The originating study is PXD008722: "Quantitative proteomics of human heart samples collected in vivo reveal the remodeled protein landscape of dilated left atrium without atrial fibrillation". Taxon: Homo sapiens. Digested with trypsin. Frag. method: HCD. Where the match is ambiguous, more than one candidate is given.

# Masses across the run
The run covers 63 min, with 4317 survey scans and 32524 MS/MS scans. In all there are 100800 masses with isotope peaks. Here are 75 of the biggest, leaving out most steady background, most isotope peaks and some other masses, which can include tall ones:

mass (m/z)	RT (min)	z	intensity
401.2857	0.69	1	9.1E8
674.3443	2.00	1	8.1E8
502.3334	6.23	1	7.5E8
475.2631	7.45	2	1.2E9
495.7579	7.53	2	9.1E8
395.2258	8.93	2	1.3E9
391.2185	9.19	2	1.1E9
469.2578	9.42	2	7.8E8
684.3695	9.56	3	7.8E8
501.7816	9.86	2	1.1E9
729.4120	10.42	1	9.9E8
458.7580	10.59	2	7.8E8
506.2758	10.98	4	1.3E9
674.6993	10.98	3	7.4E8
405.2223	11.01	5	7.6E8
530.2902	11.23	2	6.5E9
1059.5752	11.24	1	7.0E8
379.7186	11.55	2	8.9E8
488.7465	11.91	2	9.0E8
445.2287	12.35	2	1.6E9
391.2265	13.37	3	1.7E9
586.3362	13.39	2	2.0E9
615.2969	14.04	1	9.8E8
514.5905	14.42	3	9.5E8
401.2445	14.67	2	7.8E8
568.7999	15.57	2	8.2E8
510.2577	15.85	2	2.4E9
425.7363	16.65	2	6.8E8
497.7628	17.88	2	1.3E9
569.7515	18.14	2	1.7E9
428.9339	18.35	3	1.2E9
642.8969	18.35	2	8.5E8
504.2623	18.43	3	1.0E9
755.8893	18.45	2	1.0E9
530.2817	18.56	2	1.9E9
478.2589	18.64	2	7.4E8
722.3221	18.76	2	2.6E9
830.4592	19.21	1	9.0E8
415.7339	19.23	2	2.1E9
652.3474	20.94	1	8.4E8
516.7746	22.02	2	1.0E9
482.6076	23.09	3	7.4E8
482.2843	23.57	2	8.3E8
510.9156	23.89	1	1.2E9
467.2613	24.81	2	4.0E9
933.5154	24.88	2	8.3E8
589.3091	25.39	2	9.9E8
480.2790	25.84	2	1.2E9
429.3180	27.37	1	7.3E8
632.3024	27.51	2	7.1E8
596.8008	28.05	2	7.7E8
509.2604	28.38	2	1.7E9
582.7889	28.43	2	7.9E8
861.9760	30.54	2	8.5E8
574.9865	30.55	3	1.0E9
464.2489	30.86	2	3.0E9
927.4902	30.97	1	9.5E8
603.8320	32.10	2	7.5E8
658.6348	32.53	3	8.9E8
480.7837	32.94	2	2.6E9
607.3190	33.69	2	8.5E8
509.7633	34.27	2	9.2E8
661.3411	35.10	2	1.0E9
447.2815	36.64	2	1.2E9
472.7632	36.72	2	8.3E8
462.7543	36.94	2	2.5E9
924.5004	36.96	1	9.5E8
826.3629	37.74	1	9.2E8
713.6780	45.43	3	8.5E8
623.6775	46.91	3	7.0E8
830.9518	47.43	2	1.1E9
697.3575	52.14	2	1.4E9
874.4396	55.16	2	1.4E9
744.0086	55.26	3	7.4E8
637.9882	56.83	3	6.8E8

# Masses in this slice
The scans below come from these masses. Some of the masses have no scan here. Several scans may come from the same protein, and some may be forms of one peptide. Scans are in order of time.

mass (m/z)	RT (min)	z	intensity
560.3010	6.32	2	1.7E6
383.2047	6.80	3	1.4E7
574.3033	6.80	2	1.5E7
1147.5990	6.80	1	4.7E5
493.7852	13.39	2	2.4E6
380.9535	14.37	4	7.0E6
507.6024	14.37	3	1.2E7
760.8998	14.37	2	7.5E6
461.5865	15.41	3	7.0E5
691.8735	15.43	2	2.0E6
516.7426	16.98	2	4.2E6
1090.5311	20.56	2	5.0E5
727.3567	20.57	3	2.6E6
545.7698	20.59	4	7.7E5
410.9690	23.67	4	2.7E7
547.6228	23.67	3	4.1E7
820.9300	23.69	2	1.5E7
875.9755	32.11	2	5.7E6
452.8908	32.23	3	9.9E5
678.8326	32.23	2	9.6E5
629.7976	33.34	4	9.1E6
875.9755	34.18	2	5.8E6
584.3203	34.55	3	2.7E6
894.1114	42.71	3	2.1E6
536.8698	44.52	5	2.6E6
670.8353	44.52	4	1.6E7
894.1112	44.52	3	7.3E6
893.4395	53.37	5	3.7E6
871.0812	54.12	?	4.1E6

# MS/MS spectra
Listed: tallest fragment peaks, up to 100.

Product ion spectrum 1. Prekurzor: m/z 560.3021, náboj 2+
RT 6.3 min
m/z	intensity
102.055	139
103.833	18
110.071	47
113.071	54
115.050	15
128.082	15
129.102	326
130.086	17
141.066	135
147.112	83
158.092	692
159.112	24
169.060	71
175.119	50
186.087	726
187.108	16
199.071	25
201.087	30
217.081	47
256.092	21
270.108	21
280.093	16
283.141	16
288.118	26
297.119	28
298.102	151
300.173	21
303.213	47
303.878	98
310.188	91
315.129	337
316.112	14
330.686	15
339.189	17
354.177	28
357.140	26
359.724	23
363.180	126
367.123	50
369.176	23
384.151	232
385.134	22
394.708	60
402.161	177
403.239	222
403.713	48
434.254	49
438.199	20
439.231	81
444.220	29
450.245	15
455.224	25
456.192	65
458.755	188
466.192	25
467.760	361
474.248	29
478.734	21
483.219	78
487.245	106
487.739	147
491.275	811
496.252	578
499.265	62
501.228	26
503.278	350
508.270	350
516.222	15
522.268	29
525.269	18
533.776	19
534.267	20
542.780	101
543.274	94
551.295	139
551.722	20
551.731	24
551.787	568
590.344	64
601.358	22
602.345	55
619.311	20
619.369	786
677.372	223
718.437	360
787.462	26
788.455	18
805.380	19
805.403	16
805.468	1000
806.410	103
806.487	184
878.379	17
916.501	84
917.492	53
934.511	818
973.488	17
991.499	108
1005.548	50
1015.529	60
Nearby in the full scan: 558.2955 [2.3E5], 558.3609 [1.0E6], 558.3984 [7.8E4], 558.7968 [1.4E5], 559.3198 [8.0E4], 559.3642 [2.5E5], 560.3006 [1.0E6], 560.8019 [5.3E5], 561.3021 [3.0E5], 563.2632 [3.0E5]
Peaks accounted for: 147.11 y(1) +K; 303.21 y(2) +R; 434.25 y(3) +M; 491.28 y(4) +G; 619.37 y(5) +K; 310.19 y(5)^2; 718.44 y(6) +V; 359.72 y(6)^2; 805.47 y(7) +S; 403.24 y(7)^2; 934.51 y(8) +E; 467.76 y(8)^2; 1005.55 y(9) +A; 503.28 y(9)^2; 186.09 b(2) +NA; 315.13 b(3) +E; 402.16 b(4) +S; 501.23 b(5) +V; 973.49 b(9); 487.25 b(9)^2; 129.10 y(1)-H2O; 130.09 y(1)-NH3; 474.25 y(4)-NH3; 602.35 y(5)-NH3; 787.46 y(7)-H2O; 916.50 y(8)-H2O; 917.49 y(8)-NH3; 458.76 y(8)-H2O^2; 169.06 b(2)-NH3; 297.12 b(3)-H2O; 298.10 b(3)-NH3; 384.15 b(4)-H2O; 385.13 b(4)-NH3; 483.22 b(5)-H2O; 478.73 b(9)-NH3^2; 158.09 a(2); 551.30 parent-H2O^2; 551.79 parent-NH3^2; 159.11 int SV-CO; 187.11 int SV; 199.07 int ES-H2O; 201.09 int AE; 217.08 int ES; 270.11 int AES-H2O; 288.12 int AES; 102.06 imm. E
Proposed peptide: NAESVKGMRK
Chance of being right: 99%
From: Myosin-6 (MYH6, P13533) (or a close relative)

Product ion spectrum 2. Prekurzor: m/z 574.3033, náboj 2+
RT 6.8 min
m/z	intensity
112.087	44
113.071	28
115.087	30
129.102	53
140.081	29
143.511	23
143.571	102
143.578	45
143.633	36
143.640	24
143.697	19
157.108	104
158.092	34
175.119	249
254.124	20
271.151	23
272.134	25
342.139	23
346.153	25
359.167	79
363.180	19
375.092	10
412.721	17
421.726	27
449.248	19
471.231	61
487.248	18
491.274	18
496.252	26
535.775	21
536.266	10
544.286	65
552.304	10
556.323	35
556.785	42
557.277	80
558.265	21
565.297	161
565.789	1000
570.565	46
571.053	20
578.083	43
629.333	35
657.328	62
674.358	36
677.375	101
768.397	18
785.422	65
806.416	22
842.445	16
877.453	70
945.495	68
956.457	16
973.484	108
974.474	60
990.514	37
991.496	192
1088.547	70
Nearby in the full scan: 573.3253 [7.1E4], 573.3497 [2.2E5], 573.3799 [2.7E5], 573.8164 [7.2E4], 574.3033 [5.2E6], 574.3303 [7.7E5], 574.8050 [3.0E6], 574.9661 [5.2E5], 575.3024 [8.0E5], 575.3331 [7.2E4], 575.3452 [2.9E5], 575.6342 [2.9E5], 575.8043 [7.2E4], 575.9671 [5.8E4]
Peaks accounted for: 175.12 y(1) +R; 363.18 y(3) +GM; 491.27 y(4) +K; 677.38 y(6) +SV; 806.42 y(7) +E; 877.45 y(8) +A; 991.50 y(9) +N; 496.25 y(9)^2; 271.15 b(2) +RN; 471.23 b(4) +AE; 558.27 b(5) +S; 657.33 b(6) +V; 785.42 b(7) +K; 842.45 b(8) +G; 421.73 b(8)^2; 973.48 b(9) +M; 487.25 b(9)^2; 157.11 y(1)-H2O; 158.09 y(1)-NH3; 346.15 y(3)-NH3; 974.47 y(9)-NH3; 254.12 b(2)-NH3; 768.40 b(7)-NH3; 412.72 b(8)-H2O^2; 956.46 b(9)-NH3; 629.33 a(6); 945.50 a(9); 565.30 parent-H2O^2; 565.79 parent-NH3^2; 112.09 imm. R-NH3
Proposed peptide: RNAESVKGMR
Chance of being right: 99%
From: Myosin-6 (MYH6, P13533) (or a close relative)

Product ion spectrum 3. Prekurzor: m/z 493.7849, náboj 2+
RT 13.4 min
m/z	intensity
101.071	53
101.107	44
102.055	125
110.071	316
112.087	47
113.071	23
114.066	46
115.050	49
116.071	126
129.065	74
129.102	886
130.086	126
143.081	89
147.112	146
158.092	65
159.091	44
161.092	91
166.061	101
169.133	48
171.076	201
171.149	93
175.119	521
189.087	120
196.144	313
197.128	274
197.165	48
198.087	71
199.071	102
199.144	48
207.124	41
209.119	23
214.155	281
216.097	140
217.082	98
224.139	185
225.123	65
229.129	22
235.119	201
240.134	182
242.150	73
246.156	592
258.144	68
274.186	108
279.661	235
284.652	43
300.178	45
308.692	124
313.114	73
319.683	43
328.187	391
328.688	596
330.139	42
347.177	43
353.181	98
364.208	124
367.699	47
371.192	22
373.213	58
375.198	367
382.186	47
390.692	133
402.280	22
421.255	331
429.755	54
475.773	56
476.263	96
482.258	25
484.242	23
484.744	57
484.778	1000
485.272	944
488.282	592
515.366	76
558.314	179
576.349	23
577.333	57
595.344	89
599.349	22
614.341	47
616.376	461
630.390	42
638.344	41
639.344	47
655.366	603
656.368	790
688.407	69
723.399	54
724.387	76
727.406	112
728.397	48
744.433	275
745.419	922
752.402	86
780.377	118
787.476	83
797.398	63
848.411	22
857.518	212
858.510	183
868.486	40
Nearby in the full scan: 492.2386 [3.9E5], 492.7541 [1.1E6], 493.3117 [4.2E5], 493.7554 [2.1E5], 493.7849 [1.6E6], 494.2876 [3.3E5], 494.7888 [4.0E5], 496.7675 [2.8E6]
Peaks accounted for: 175.12 y(1) +R; 246.16 y(2) +A; 375.20 y(3) +E; 488.28 y(4) +L; 616.38 y(5) +K; 308.69 y(5)^2; 745.42 y(6) +Q[+0.9840]; 373.21 y(6)^2; 858.51 y(7) +I; 429.76 y(7)^2; 242.15 b(2) +QI; 371.19 b(3) +Q[+0.9840]; 158.09 y(1)-NH3; 229.13 y(2)-NH3; 599.35 y(5)-NH3; 300.18 y(5)-NH3^2; 727.41 y(6)-H2O; 728.40 y(6)-NH3; 364.21 y(6)-H2O^2; 224.14 b(2)-H2O; 225.12 b(2)-NH3; 353.18 b(3)-H2O; 482.26 b(4)-NH3; 595.34 b(5)-NH3; 723.40 b(6)-H2O; 724.39 b(6)-NH3; 101.07 a(1); 214.16 a(2); 484.78 parent-H2O^2; 485.27 parent-NH3^2; 258.14 int Q[+0.9840]K; 101.11 imm. K; 102.06 imm. E; 112.09 imm. R-NH3
Proposed peptide: QIQ[+0.9840]KLEAR
Chance of being right: 50%
Runners-up: QLQ[+0.9840]KLEAR - 50%
From: Myosin-6 (MYH6, P13533) (or a close relative)

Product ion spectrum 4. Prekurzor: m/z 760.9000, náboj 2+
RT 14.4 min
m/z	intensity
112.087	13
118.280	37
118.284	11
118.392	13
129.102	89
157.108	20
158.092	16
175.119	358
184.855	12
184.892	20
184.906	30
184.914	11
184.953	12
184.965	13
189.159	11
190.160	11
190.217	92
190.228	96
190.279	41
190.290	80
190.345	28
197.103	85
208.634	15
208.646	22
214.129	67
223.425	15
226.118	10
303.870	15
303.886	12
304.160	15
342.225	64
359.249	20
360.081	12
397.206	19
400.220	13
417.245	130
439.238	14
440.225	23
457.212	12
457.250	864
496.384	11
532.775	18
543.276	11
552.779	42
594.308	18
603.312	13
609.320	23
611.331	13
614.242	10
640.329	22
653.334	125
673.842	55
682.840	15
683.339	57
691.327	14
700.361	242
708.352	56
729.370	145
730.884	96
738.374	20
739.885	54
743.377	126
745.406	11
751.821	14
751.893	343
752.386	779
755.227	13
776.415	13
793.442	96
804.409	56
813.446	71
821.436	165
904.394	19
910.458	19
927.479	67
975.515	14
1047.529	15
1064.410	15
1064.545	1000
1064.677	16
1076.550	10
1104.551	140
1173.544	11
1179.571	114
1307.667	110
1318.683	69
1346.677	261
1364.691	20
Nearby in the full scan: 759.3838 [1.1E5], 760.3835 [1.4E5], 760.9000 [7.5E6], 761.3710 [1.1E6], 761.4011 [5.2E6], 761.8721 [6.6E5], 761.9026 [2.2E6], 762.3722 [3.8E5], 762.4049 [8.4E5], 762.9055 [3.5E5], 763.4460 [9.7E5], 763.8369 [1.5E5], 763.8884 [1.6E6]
Peaks accounted for: 175.12 y(1) +R; 304.16 y(2) +E; 417.25 y(3) +L; 603.31 y(5) +GE; 700.36 y(6) +P; 813.45 y(7) +I; 927.48 y(8) +N; 1064.55 y(9) +H; 532.78 y(9)^2; 1179.57 y(10) +D; 1307.67 y(11) +K; 214.13 b(2) +GR; 342.23 b(3) +K; 457.25 b(4) +D; 594.31 b(5) +H; 708.35 b(6) +N; 821.44 b(7) +I; 975.52 b(9) +PG; 1104.55 b(10) +E; 552.78 b(10)^2; 609.32 b(11)^2 +L; 1346.68 b(12) +E; 673.84 b(12)^2; 157.11 y(1)-H2O; 158.09 y(1)-NH3; 400.22 y(3)-NH3; 683.34 y(6)-NH3; 910.46 y(8)-NH3; 197.10 b(2)-NH3; 439.24 b(4)-H2O; 440.23 b(4)-NH3; 691.33 b(6)-NH3; 804.41 b(7)-NH3; 793.44 a(7); 1076.55 a(10); 1318.68 a(12); 751.89 parent-H2O^2; 752.39 parent-NH3^2; 397.21 int IPGE; 112.09 imm. R-NH3
Proposed peptide: GRKDHNIPGELER
Chance of being right: 99%
From: Myosin-10 (MYH10, P35580)

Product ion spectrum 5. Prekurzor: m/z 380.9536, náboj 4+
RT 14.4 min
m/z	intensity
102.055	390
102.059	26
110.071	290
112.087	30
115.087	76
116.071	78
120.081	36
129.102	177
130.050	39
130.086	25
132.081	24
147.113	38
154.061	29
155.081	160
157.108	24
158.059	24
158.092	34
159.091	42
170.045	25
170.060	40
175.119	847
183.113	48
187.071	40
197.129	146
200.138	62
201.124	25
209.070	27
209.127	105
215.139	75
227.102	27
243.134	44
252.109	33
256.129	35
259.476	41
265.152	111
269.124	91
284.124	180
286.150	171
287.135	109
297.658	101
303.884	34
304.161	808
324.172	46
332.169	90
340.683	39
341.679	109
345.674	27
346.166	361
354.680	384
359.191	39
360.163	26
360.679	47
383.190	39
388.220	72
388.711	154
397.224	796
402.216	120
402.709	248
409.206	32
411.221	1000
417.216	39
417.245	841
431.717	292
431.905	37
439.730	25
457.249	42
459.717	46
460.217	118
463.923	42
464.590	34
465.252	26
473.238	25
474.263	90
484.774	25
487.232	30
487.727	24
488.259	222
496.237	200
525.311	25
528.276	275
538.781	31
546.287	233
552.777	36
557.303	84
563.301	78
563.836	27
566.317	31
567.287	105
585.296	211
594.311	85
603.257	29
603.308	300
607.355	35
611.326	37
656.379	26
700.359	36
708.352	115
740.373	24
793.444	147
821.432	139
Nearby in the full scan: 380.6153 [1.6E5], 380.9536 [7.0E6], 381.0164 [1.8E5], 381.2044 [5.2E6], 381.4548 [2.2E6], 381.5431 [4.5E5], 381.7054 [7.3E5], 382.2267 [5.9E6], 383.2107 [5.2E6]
Same neutral mass as scan 4, in a different charge state and at about the same time. Shared peaks include that scan's b(6), b(7), b(10)^2, y(1), y(2), y(3), y(5) and y(6).
Peaks accounted for: 175.12 y(1) +R; 304.16 y(2) +E; 417.25 y(3) +L; 209.13 y(3)^2; 546.29 y(4) +E; 603.31 y(5) +G; 700.36 y(6) +P; 457.25 b(4); 594.31 b(5) +H; 297.66 b(5)^2; 708.35 b(6) +N; 354.68 b(6)^2; 821.43 b(7) +I; 411.22 b(7)^2; 488.26 b(9)^2 +PG; 552.78 b(10)^2 +E; 157.11 y(1)-H2O; 158.09 y(1)-NH3; 286.15 y(2)-H2O; 287.14 y(2)-NH3; 528.28 y(4)-H2O; 585.30 y(5)-H2O; 341.68 y(6)-H2O^2; 345.67 b(6)-H2O^2; 346.17 b(6)-NH3^2; 402.22 b(7)-H2O^2; 402.71 b(7)-NH3^2; 566.32 a(5); 793.44 a(7); 155.08 int PG; 187.07 int GE; 215.14 int EL-CO; 243.13 int EL; 252.11 int HN; 284.12 int PGE; 102.06 imm. E; 110.07 imm. H; 112.09 imm. R-NH3
Proposed peptide: GRKDHNIPGELER
Chance of being right: 99%
From: Myosin-10 (MYH10, P35580)

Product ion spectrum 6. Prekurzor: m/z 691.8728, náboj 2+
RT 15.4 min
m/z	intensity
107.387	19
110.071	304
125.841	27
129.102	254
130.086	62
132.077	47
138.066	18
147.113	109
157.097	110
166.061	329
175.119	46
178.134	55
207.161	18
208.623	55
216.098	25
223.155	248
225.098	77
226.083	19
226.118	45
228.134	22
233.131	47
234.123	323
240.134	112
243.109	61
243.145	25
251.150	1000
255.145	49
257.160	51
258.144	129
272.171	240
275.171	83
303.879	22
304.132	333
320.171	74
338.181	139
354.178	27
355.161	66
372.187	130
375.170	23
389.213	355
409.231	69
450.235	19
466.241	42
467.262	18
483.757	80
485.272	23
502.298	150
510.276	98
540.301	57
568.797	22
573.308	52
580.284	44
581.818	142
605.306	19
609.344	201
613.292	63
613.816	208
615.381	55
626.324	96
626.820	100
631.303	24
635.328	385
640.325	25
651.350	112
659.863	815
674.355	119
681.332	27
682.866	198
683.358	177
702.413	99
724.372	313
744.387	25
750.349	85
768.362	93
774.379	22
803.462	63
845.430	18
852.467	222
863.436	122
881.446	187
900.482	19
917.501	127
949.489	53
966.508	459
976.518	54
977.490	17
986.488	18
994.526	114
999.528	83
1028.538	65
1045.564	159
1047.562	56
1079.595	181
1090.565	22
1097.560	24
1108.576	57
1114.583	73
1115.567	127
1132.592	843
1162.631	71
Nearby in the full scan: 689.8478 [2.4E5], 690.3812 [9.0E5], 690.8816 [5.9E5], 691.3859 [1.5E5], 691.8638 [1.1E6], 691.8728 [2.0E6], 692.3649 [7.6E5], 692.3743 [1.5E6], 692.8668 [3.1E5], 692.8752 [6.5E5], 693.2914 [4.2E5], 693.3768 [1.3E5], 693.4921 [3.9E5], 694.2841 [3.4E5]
Peaks accounted for: 147.11 y(1) +K; 275.17 y(2) +Q; 389.21 y(3) +N; 502.30 y(4) +I; 615.38 y(5) +L; 702.41 y(6) +S; 803.46 y(7) +T; 917.50 y(8) +N; 1045.56 y(9) +Q; 1132.59 y(10) +S; 635.33 y(11)^2 +H; 251.15 b(2) +LH; 338.18 b(3) +S; 466.24 b(4) +Q; 580.28 b(5) +N; 681.33 b(6) +T; 768.36 b(7) +S; 881.45 b(8) +L; 994.53 b(9) +I; 1108.58 b(10) +N; 129.10 y(1)-H2O; 130.09 y(1)-NH3; 257.16 y(2)-H2O; 258.14 y(2)-NH3; 372.19 y(3)-NH3; 485.27 y(4)-NH3; 900.48 y(8)-NH3; 1028.54 y(9)-NH3; 1114.58 y(10)-H2O; 1115.57 y(10)-NH3; 626.32 y(11)-H2O^2; 626.82 y(11)-NH3^2; 320.17 b(3)-H2O; 750.35 b(7)-H2O; 863.44 b(8)-H2O; 976.52 b(9)-H2O; 1090.57 b(10)-H2O; 223.16 a(2); 682.87 parent-H2O^2; 683.36 parent-NH3^2; 216.10 int SQ; 225.10 int HS; 228.13 int IN; 243.11 int QN; 110.07 imm. H
Proposed peptide: LHSQNTSLINQK
Chance of being right: 99%
From: Myosin-6 (MYH6, P13533) (or a close relative)

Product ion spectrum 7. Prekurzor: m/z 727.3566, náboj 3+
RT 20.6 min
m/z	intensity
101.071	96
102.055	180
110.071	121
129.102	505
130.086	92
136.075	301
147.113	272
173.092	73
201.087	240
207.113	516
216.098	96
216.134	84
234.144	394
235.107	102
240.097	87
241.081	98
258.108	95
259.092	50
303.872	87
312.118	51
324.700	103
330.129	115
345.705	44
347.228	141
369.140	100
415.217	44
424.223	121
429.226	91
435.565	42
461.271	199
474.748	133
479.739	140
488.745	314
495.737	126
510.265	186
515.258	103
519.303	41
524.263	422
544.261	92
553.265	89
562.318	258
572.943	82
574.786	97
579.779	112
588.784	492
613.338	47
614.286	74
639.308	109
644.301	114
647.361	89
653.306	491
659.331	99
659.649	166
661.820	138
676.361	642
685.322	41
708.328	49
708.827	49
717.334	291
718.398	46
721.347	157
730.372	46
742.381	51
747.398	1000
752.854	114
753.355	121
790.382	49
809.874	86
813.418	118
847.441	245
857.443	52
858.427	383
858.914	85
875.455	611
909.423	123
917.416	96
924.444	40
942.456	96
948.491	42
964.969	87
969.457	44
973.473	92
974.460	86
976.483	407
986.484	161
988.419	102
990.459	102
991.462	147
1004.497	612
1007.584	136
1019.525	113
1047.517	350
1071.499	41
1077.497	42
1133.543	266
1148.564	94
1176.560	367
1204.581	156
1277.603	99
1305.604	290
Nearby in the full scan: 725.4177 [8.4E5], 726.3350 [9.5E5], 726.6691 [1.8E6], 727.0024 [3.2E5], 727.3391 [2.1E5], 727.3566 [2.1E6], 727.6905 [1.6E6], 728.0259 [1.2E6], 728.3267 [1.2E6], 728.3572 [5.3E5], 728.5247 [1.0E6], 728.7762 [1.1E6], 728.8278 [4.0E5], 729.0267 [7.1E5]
Peaks accounted for: 147.11 y(1) +K; 234.14 y(2) +S; 347.23 y(3) +L; 461.27 y(4) +N; 562.32 y(5) +T; 676.36 y(6) +N; 747.40 y(7) +A; 875.46 y(8) +Q; 1004.50 y(9) +E; 1133.54 y(10) +E; 1204.58 y(11) +A; 973.47 y(17)^2; 235.11 b(2) +AY; 519.30 b(4) +KR; 647.36 b(5) +Q; 718.40 b(6) +A; 847.44 b(7) +E; 424.22 b(7)^2; 976.48 b(8) +E; 488.75 b(8)^2; 1047.52 b(9) +A; 524.26 b(9)^2; 1176.56 b(10) +E; 588.78 b(10)^2; 1305.60 b(11) +E; 653.31 b(11)^2; 717.33 b(12)^2 +Q; 752.85 b(13)^2 +A; 809.87 b(14)^2 +N; 917.42 b(16)^2 +TN; 129.10 y(1)-H2O; 130.09 y(1)-NH3; 216.13 y(2)-H2O; 659.33 y(6)-NH3; 730.37 y(7)-NH3; 857.44 y(8)-H2O; 858.43 y(8)-NH3; 429.23 y(8)-H2O^2; 986.48 y(9)-H2O; 415.22 b(7)-H2O^2; 479.74 b(8)-H2O^2; 515.26 b(9)-H2O^2; 579.78 b(10)-H2O^2; 644.30 b(11)-H2O^2; 708.33 b(12)-H2O^2; 708.83 b(12)-NH3^2; 207.11 a(2); 948.49 a(8); 1019.53 a(9); 1148.56 a(10); 1277.60 a(11); 721.35 parent-H2O^3; 173.09 int AE-CO; 201.09 int AE; 216.10 int NT; 240.10 int EQ-H2O; 241.08 int EE-H2O; 258.11 int EQ; 259.09 int EE; 312.12 int AEE-H2O; 330.13 int AEE; 101.07 imm. Q; 102.06 imm. E; 136.08 imm. Y; 753.36 b(13)^2 iso1
Proposed peptide: AYKRQAEEAEEQANTNLSK
Chance of being right: 99%
From: Myosin-6 (MYH6, P13533) (or a close relative)

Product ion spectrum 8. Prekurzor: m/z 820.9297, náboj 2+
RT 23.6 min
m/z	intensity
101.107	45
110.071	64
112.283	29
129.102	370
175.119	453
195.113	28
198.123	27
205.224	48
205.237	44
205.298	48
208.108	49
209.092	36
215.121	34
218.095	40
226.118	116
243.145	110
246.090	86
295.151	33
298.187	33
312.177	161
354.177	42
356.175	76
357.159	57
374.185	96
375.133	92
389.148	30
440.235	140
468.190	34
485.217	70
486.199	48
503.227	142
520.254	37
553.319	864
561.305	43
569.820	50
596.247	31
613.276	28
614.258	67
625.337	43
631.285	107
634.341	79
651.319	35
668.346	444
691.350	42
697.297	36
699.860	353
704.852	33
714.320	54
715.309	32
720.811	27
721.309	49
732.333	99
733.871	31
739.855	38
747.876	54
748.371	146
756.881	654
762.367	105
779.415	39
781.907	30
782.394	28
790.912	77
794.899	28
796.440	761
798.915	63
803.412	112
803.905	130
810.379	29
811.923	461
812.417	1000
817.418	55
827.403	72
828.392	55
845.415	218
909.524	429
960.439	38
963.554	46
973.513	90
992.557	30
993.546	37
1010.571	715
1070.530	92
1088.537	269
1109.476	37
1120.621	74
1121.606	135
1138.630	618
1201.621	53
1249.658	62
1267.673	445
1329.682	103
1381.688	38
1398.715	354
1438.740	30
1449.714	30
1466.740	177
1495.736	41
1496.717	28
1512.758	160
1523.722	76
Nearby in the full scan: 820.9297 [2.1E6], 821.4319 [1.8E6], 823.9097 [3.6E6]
Peaks accounted for: 175.12 y(1) +R; 312.18 y(2) +H; 440.24 y(3) +Q; 553.32 y(4) +L; 668.35 y(5) +D; 796.44 y(6) +K; 909.52 y(7) +I; 1010.57 y(8) +T; 1138.63 y(9) +Q; 569.82 y(9)^2; 1267.67 y(10) +E; 634.34 y(10)^2; 1398.72 y(11) +M; 699.86 y(11)^2; 1512.76 y(12) +N; 756.88 y(12)^2; 243.15 b(2) +KN; 374.19 b(3) +M; 503.23 b(4) +E; 631.29 b(5) +Q; 732.33 b(6) +T; 845.42 b(7) +I; 973.51 b(8) +K; 1088.54 b(9) +D; 1201.62 b(10) +L; 1329.68 b(11) +Q; 1466.74 b(12) +H; 733.87 b(12)^2; 295.15 y(2)-NH3; 651.32 y(5)-NH3; 779.42 y(6)-NH3; 992.56 y(8)-H2O; 993.55 y(8)-NH3; 1120.62 y(9)-H2O; 1121.61 y(9)-NH3; 561.31 y(9)-NH3^2; 1249.66 y(10)-H2O; 625.34 y(10)-H2O^2; 1381.69 y(11)-NH3; 691.35 y(11)-NH3^2; 1495.74 y(12)-NH3; 747.88 y(12)-H2O^2; 748.37 y(12)-NH3^2; 226.12 b(2)-NH3; 356.18 b(3)-H2O; 357.16 b(3)-NH3; 485.22 b(4)-H2O; 486.20 b(4)-NH3; 613.28 b(5)-H2O; 614.26 b(5)-NH3; 714.32 b(6)-H2O; 715.31 b(6)-NH3; 827.40 b(7)-H2O; 828.39 b(7)-NH3; 1070.53 b(9)-H2O; 1449.71 b(12)-NH3; 101.11 a(1); 817.42 a(7); 1438.74 a(12); 811.92 parent-H2O^2; 812.42 parent-NH3^2; 218.10 int NM-CO; 246.09 int NM; 375.13 int NME; 389.15 int MEQ; 110.07 imm. H
Proposed peptide: KNMEQTIKDLQHR
Chance of being right: 99%
From: Myosin-6 (MYH6, P13533) (or a close relative)

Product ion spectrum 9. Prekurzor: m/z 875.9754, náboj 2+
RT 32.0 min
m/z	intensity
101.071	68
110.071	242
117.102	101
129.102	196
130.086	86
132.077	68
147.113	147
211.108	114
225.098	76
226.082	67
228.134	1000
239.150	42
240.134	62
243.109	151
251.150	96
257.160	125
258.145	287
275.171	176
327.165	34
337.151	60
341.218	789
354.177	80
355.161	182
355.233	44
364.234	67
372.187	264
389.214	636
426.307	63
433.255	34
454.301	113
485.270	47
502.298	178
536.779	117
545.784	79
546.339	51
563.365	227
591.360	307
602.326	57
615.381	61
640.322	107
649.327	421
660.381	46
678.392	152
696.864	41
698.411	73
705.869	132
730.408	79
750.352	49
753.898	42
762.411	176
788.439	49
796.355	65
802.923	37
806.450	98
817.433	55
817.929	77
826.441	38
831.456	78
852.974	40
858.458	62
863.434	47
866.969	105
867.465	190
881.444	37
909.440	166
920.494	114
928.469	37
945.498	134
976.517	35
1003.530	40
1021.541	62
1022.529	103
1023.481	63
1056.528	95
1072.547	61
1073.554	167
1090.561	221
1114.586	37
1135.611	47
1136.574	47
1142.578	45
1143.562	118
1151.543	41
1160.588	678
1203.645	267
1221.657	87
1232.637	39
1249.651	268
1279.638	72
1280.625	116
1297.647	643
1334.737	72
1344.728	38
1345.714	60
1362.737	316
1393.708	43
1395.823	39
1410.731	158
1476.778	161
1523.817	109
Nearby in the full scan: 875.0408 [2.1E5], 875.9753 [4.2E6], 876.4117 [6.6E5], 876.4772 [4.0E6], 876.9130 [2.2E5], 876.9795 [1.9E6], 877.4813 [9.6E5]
Compared with scan 6, this peptide measures about 368.21 Da heavier. The peaks in common include that scan's y(1), y(2), y(3), y(4) and y(5). Moved by the same mass: that scan's b(7) to 1136.57 (b(10) here), b(8) to 1249.65 (b(11) here), b(9) to 1362.74 (b(12) here), b(10) to 1476.78 (b(13) here).
Peaks accounted for: 147.11 y(1) +K; 275.17 y(2) +Q; 389.21 y(3) +N; 502.30 y(4) +I; 615.38 y(5) +L; 730.41 y(6) +S[+27.9949]; 831.46 y(7) +T; 945.50 y(8) +N; 1073.55 y(9) +Q; 1160.59 y(10) +S; 1297.65 y(11) +H; 649.33 y(11)^2; 1410.73 y(12) +L; 705.87 y(12)^2; 1523.82 y(13) +L; 762.41 y(13)^2; 826.44 y(14)^2 +Q; 228.13 b(2) +VQ; 341.22 b(3) +L; 454.30 b(4) +L; 591.36 b(5) +H; 678.39 b(6) +S; 806.45 b(7) +Q; 920.49 b(8) +N; 1021.54 b(9) +T; 1136.57 b(10) +S[+27.9949]; 1249.65 b(11) +L; 1362.74 b(12) +I; 1476.78 b(13) +N; 802.92 b(14)^2 +Q; 129.10 y(1)-H2O; 130.09 y(1)-NH3; 257.16 y(2)-H2O; 258.15 y(2)-NH3; 372.19 y(3)-NH3; 485.27 y(4)-NH3; 928.47 y(8)-NH3; 1056.53 y(9)-NH3; 1142.58 y(10)-H2O; 1143.56 y(10)-NH3; 1279.64 y(11)-H2O; 1280.63 y(11)-NH3; 640.32 y(11)-H2O^2; 1393.71 y(12)-NH3; 696.86 y(12)-H2O^2; 753.90 y(13)-NH3^2; 817.43 y(14)-H2O^2; 817.93 y(14)-NH3^2; 211.11 b(2)-NH3; 660.38 b(6)-H2O; 788.44 b(7)-H2O; 1003.53 b(9)-H2O; 1344.73 b(12)-H2O; 1345.71 b(12)-NH3; 426.31 a(4); 563.37 a(5); 1221.66 a(11); 1334.74 a(12); 866.97 parent-H2O^2; 867.47 parent-NH3^2; 225.10 int HS; 243.11 int QN; 251.15 int LH; 355.23 int QLL; 364.23 int LLH; 101.07 imm. Q; 110.07 imm. H
Proposed peptide: VQLLHSQNTS[+27.9949]LINQK
Chance of being right: 90%
From: Myosin-6 (MYH6, P13533) (or a close relative)

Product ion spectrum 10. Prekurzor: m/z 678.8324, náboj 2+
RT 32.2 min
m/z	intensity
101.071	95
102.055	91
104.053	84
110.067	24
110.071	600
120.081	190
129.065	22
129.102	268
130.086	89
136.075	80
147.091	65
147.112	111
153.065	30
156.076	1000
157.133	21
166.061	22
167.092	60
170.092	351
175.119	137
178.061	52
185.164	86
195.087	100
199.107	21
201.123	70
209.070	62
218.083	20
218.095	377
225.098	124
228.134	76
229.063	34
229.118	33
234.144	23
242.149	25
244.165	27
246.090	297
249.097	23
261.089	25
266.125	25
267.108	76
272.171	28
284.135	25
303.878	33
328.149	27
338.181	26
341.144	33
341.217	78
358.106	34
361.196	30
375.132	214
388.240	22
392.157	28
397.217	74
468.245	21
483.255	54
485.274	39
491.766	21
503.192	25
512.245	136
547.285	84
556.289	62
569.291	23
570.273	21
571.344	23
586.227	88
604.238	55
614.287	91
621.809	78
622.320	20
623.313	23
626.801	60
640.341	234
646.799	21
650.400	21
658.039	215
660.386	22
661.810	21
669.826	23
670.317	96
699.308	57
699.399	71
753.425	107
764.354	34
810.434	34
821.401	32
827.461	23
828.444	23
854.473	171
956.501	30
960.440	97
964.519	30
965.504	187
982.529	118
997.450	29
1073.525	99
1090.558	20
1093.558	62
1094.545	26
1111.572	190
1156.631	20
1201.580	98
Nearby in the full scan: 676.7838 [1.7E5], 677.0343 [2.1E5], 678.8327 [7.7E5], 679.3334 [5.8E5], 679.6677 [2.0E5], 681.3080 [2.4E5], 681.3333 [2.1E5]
Peaks accounted for: 156.08 y(1) +H; 284.14 y(2) +Q; 397.22 y(3) +L; 512.25 y(4) +D; 640.34 y(5) +K; 753.43 y(6) +I; 854.47 y(7) +T; 982.53 y(8) +Q; 491.77 y(8)^2; 1111.57 y(9) +E; 556.29 y(9)^2; 621.81 y(10)^2 +M; 246.09 b(2) +NM; 375.13 b(3) +E; 503.19 b(4) +Q; 604.24 b(5) +T; 960.44 b(8) +IKD; 1073.53 b(9) +L; 1201.58 b(10) +Q; 266.13 y(2)-H2O; 267.11 y(2)-NH3; 623.31 y(5)-NH3; 964.52 y(8)-H2O; 965.50 y(8)-NH3; 483.26 y(8)-NH3^2; 1093.56 y(9)-H2O; 1094.55 y(9)-NH3; 547.29 y(9)-H2O^2; 229.06 b(2)-NH3; 358.11 b(3)-NH3; 586.23 b(5)-H2O; 699.31 b(6)-H2O; 218.10 a(2); 669.83 parent-H2O^2; 670.32 parent-NH3^2; 201.12 int DL-CO; 229.12 int DL; 242.15 int LQ; 261.09 int ME; 485.27 int KDLQ; 101.07 imm. Q; 102.06 imm. E; 104.05 imm. M; 110.07 imm. H
Proposed peptide: NMEQTIKDLQH
Chance of being right: 99%
From: Myosin-6 (MYH6, P13533) (or a close relative)

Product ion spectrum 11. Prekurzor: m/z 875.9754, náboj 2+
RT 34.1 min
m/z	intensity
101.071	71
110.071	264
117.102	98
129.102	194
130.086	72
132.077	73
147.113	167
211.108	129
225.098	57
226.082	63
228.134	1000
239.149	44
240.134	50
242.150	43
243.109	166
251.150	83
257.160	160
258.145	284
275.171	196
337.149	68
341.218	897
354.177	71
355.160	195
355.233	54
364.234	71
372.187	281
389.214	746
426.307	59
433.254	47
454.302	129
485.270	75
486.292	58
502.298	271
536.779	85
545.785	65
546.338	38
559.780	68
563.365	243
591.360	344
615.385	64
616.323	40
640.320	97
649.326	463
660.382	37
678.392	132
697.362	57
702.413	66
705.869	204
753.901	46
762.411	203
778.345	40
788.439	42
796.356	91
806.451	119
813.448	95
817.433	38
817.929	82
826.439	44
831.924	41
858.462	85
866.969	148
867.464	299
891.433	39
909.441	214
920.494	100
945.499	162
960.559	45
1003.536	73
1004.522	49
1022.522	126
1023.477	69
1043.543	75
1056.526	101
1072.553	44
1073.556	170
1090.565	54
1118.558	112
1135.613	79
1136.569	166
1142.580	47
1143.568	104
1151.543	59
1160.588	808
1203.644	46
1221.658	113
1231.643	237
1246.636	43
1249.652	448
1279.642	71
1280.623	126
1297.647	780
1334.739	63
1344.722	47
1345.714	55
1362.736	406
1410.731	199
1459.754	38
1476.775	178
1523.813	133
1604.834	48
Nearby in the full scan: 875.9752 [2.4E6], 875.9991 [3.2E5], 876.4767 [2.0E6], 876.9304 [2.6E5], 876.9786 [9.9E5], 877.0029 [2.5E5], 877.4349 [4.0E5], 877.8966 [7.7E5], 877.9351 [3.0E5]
Peaks accounted for: 147.11 y(1) +K; 275.17 y(2) +Q; 389.21 y(3) +N; 502.30 y(4) +I; 615.39 y(5) +L; 945.50 y(8) +NTS[+27.9949]; 1073.56 y(9) +Q; 1160.59 y(10) +S; 1297.65 y(11) +H; 649.33 y(11)^2; 1410.73 y(12) +L; 705.87 y(12)^2; 1523.81 y(13) +L; 762.41 y(13)^2; 826.44 y(14)^2 +Q; 228.13 b(2) +VQ; 341.22 b(3) +L; 454.30 b(4) +L; 591.36 b(5) +H; 678.39 b(6) +S; 806.45 b(7) +Q; 920.49 b(8) +N; 1136.57 b(10) +TS[+27.9949]; 1249.65 b(11) +L; 1362.74 b(12) +I; 1476.78 b(13) +N; 1604.83 b(14) +Q; 129.10 y(1)-H2O; 130.09 y(1)-NH3; 257.16 y(2)-H2O; 258.15 y(2)-NH3; 372.19 y(3)-NH3; 485.27 y(4)-NH3; 813.45 y(7)-H2O; 1056.53 y(9)-NH3; 1142.58 y(10)-H2O; 1143.57 y(10)-NH3; 1279.64 y(11)-H2O; 1280.62 y(11)-NH3; 640.32 y(11)-H2O^2; 697.36 y(12)-NH3^2; 753.90 y(13)-NH3^2; 817.43 y(14)-H2O^2; 817.93 y(14)-NH3^2; 211.11 b(2)-NH3; 660.38 b(6)-H2O; 788.44 b(7)-H2O; 1003.54 b(9)-H2O; 1004.52 b(9)-NH3; 1118.56 b(10)-H2O; 559.78 b(10)-H2O^2; 1231.64 b(11)-H2O; 616.32 b(11)-H2O^2; 1344.72 b(12)-H2O; 1345.71 b(12)-NH3; 1459.75 b(13)-NH3; 426.31 a(4); 563.37 a(5); 1221.66 a(11); 1334.74 a(12); 866.97 parent-H2O^2; 867.46 parent-NH3^2; 225.10 int HS; 242.15 int QL; 243.11 int QN; 251.15 int LH; 355.23 int QLL; 364.23 int LLH; 101.07 imm. Q; 110.07 imm. H
Proposed peptide: VQLLHSQNTS[+27.9949]LINQK
Chance of being right: 50%
Runners-up: VQLLHSQNT[+27.9949]SLINQK - 40%
From: Myosin-6 (MYH6, P13533) (or a close relative)

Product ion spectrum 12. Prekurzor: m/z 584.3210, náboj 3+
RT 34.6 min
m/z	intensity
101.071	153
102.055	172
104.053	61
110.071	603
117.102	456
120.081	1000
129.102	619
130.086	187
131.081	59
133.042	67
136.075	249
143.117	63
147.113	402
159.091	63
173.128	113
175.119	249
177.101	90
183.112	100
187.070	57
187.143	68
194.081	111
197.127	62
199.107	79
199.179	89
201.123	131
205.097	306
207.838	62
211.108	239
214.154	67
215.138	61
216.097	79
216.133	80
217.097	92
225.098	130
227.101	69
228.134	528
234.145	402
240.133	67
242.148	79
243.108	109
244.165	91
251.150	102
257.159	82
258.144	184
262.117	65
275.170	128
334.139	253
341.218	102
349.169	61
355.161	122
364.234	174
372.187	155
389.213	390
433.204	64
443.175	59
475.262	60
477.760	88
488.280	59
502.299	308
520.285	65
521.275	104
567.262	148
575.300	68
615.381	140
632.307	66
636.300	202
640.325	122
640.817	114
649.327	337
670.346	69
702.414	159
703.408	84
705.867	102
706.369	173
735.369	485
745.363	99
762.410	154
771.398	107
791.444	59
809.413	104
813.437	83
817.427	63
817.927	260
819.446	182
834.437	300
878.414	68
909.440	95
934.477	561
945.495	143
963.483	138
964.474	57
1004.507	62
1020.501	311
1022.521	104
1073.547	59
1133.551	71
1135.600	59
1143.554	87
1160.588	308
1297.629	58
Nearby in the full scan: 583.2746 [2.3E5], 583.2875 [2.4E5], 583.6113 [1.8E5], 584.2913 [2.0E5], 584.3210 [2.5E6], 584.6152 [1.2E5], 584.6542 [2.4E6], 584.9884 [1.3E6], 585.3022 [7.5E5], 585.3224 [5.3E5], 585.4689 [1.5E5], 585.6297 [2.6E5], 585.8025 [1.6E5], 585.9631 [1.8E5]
Same neutral mass as scan 9, in a different charge state, but 3 min later. A modification may sit on another residue here, which would move the fragments between the two sites. The peaks in common include that scan's y(4), y(5), y(8), y(9), y(10), y(11)^2, y(12)^2 and y(13)^2.
Peaks accounted for: 147.11 y(1) +K; 275.17 y(2) +Q; 389.21 y(3) +N; 502.30 y(4) +I; 615.38 y(5) +L; 702.41 y(6) +S; 945.50 y(8) +NT[+27.9949]; 1073.55 y(9) +Q; 1160.59 y(10) +S; 649.33 y(11)^2 +H; 705.87 y(12)^2 +L; 762.41 y(13)^2 +L; 228.13 b(2) +VQ; 341.22 b(3) +L; 129.10 y(1)-H2O; 130.09 y(1)-NH3; 257.16 y(2)-H2O; 258.14 y(2)-NH3; 372.19 y(3)-NH3; 813.44 y(7)-H2O; 1143.55 y(10)-NH3; 640.33 y(11)-H2O^2; 640.82 y(11)-NH3^2; 817.43 y(14)-H2O^2; 817.93 y(14)-NH3^2; 211.11 b(2)-NH3; 364.23 int LLH; 101.07 imm. Q; 110.07 imm. H; 706.37 y(12)^2 iso1
Proposed peptide: VQLLHSQNT[+27.9949]SLINQK
Chance of being right: 75%
Runners-up: VQLLHSQNTS[+27.9949]LINQK - 5%; VQLLHS[+27.9949]QNTSLINQK - 5%
From: Myosin-6 (MYH6, P13533) (or a close relative)

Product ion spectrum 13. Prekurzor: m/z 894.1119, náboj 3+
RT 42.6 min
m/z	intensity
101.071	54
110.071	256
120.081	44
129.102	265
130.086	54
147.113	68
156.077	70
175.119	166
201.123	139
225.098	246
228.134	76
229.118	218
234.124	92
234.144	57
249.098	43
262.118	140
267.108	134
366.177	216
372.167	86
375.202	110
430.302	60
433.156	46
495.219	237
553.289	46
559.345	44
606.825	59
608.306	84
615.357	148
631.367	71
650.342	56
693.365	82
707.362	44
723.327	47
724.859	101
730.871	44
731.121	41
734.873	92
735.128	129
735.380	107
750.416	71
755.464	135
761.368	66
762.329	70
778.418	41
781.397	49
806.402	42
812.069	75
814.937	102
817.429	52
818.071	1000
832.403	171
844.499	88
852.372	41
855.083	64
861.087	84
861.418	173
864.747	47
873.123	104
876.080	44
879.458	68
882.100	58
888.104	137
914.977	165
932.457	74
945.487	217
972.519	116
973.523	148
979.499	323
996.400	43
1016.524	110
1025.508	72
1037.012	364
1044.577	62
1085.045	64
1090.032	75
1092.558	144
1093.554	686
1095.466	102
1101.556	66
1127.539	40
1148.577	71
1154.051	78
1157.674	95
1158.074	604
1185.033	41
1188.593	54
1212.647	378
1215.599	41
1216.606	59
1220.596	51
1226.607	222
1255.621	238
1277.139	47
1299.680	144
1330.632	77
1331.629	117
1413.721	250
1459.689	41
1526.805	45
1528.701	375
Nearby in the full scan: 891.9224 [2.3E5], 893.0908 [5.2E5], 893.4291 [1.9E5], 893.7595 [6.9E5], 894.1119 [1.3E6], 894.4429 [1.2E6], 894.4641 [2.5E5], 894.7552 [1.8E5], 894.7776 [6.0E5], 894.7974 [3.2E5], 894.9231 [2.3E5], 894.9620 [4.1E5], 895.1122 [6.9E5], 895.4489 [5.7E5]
Peaks accounted for: 175.12 y(1) +R; 844.50 y(7); 1044.58 y(9) +AE; 750.42 y(13)^2; 814.94 y(14)^2 +E; 879.46 y(15)^2 +E; 914.98 y(16)^2 +A; 979.50 y(17)^2 +E; 1037.01 y(18)^2 +D; 1093.55 y(19)^2 +L; 1158.07 y(20)^2 +E; 1226.61 y(21)^2 +H; 818.07 y(21)^3; 861.09 y(22)^3 +Q[+0.9840]; 229.12 b(2) +VQ[+0.9840]; 366.18 b(3) +H; 495.22 b(4) +E; 608.31 b(5) +L; 723.33 b(6) +D; 852.37 b(7) +E; 762.33 b(13)^2; 1085.05 y(19)-NH3^2; 201.12 a(2); 888.10 parent-H2O^3; 101.07 imm. Q; 110.07 imm. H; 861.42 y(22)^3 iso1
Proposed peptide: VQ[+0.9840]HELDEAEERADIAESQVNKLR
Chance of being right: 95%
From: Myosin-6 (MYH6, P13533) (or a close relative)

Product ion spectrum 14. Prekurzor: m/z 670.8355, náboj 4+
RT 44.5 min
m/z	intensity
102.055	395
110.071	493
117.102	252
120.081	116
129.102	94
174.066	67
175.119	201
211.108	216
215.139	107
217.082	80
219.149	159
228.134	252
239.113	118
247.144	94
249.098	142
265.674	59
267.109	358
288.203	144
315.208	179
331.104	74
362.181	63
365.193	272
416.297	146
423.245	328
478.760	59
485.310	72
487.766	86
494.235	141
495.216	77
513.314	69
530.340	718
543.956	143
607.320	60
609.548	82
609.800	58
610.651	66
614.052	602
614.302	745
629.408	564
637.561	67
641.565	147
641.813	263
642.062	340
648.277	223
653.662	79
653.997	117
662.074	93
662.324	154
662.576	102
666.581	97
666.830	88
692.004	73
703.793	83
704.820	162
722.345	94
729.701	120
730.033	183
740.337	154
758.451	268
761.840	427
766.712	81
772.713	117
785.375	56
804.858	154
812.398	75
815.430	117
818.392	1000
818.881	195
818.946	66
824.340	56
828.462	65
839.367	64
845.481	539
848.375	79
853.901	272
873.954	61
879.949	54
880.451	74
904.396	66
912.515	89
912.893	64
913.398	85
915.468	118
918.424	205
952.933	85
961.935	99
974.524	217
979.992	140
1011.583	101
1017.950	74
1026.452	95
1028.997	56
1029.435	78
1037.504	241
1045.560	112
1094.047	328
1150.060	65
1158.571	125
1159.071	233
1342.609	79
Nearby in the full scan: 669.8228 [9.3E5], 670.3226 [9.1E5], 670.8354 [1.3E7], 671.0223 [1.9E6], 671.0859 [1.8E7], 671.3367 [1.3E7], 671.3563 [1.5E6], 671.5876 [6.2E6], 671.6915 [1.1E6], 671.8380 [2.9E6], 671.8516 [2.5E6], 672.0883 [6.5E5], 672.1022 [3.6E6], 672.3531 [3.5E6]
Peaks accounted for: 175.12 y(1) +R; 288.20 y(2) +L; 416.30 y(3) +K; 530.34 y(4) +N; 265.67 y(4)^2; 629.41 y(5) +V; 315.21 y(5)^2; 758.45 y(6) +Q[+0.9840]; 845.48 y(7) +S; 423.25 y(7)^2; 974.52 y(8) +E; 487.77 y(8)^2; 1045.56 y(9) +A; 815.43 y(14)^2; 543.96 y(14)^3; 879.95 y(15)^2 +E; 915.47 y(16)^2 +A; 610.65 y(16)^3; 979.99 y(17)^2 +E; 653.66 y(17)^3; 1037.50 y(18)^2 +D; 692.00 y(18)^3; 1094.05 y(19)^2 +L; 729.70 y(19)^3; 1158.57 y(20)^2 +E; 772.71 y(20)^3; 614.05 y(21)^4 +H; 228.13 b(2) +VQ; 365.19 b(3) +H; 494.24 b(4) +E; 607.32 b(5) +L; 722.35 b(6) +D; 761.84 b(13)^2; 853.90 b(15)^2 +IA; 918.42 b(16)^2 +E; 961.94 b(17)^2 +S; 1026.45 b(18)^2 +Q[+0.9840]; 513.31 y(4)-NH3; 828.46 y(7)-NH3; 478.76 y(8)-H2O^2; 1029.00 y(18)-NH3^2; 1150.06 y(20)-NH3^2; 211.11 b(2)-NH3; 952.93 b(17)-H2O^2; 1017.95 b(18)-NH3^2; 666.58 parent-NH3^4; 217.08 int ES; 239.11 int HE-CO; 249.10 int HE-H2O; 267.11 int HE; 495.22 int HELD; 102.06 imm. E; 110.07 imm. H; 614.30 y(21)^4 iso1; 654.00 y(17)^3 iso1; 666.83 parent-NH3^4 iso1; 730.03 y(19)^3 iso1; 880.45 y(15)^2 iso1; 1159.07 y(20)^2 iso1
Proposed peptide: VQHELDEAEERADIAESQ[+0.9840]VNKLR
Chance of being right: 99%
From: Myosin-6 (MYH6, P13533) (or a close relative)

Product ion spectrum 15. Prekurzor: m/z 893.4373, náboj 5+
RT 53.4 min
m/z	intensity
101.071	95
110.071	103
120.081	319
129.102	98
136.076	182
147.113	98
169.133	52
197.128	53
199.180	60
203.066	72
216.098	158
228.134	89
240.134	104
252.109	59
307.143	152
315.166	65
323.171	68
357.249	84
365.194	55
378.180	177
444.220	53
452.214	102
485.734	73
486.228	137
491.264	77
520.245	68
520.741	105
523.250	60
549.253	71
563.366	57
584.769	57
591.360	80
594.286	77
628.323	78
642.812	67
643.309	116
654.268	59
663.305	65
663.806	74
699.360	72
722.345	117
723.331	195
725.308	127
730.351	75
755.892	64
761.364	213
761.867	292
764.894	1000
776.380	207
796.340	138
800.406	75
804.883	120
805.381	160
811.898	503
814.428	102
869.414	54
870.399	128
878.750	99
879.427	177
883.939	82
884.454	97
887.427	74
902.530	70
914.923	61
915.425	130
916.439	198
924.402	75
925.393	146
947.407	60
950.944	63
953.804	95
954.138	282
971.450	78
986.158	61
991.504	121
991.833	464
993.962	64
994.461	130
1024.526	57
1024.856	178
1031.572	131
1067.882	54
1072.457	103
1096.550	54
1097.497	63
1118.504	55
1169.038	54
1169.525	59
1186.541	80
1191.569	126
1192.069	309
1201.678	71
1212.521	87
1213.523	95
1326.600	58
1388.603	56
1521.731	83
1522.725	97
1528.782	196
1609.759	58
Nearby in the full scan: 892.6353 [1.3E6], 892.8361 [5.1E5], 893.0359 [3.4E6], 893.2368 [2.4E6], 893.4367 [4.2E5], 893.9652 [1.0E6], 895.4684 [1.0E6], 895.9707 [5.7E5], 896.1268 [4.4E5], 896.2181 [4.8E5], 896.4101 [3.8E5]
Peaks accounted for: none
Proposed peptide: not identified

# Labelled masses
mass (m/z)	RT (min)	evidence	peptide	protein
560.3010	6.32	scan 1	NAESVKGMRK	MYH6 (or a close relative)
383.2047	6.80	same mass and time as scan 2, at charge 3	RNAESVKGMR	MYH6 (or a close relative)
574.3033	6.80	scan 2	RNAESVKGMR	MYH6 (or a close relative)
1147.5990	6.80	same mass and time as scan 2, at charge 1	RNAESVKGMR	MYH6 (or a close relative)
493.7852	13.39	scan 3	QIQ[+0.9840]KLEAR (I or L uncertain)	MYH6 (or a close relative)
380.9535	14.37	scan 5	GRKDHNIPGELER	MYH10
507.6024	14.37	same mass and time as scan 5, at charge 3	GRKDHNIPGELER	MYH10
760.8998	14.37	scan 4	GRKDHNIPGELER	MYH10
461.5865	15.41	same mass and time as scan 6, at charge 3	LHSQNTSLINQK	MYH6 (or a close relative)
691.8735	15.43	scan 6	LHSQNTSLINQK	MYH6 (or a close relative)
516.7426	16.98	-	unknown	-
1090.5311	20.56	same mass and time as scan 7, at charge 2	AYKRQAEEAEEQANTNLSK	MYH6 (or a close relative)
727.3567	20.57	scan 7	AYKRQAEEAEEQANTNLSK	MYH6 (or a close relative)
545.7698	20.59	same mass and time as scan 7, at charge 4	AYKRQAEEAEEQANTNLSK	MYH6 (or a close relative)
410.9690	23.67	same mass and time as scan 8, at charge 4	KNMEQTIKDLQHR	MYH6 (or a close relative)
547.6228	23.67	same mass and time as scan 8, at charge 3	KNMEQTIKDLQHR	MYH6 (or a close relative)
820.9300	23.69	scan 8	KNMEQTIKDLQHR	MYH6 (or a close relative)
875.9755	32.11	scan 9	VQLLHSQNTS[+27.9949]LINQK	MYH6 (or a close relative)
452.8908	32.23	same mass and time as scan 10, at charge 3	NMEQTIKDLQH	MYH6 (or a close relative)
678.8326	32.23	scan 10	NMEQTIKDLQH	MYH6 (or a close relative)
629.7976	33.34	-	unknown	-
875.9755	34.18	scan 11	VQLLHSQNTS[+27.9949]LINQK (site uncertain)	MYH6 (or a close relative)
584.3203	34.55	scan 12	VQLLHSQNT[+27.9949]SLINQK (site uncertain)	MYH6 (or a close relative)
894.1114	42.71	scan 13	VQ[+0.9840]HELDEAEERADIAESQVNKLR	MYH6 (or a close relative)
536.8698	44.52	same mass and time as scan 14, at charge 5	VQHELDEAEERADIAESQ[+0.9840]VNKLR	MYH6 (or a close relative)
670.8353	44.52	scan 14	VQHELDEAEERADIAESQ[+0.9840]VNKLR	MYH6 (or a close relative)
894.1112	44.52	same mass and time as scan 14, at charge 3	VQHELDEAEERADIAESQ[+0.9840]VNKLR	MYH6 (or a close relative)
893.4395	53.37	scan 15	unknown	-
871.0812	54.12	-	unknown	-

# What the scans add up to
- Scans 1, 2, 3, 6, 7, 8, 9, 10, 11, 12, 13 and 14: 9 peptides of Myosin-6 (MYH6, P13533). These scans cover residues 1715-1729, 1786-1798, 1813-1820, 1834-1844, 1879-1897 and 1901-1923 of its 1939 residues. Each could also come from a close relative.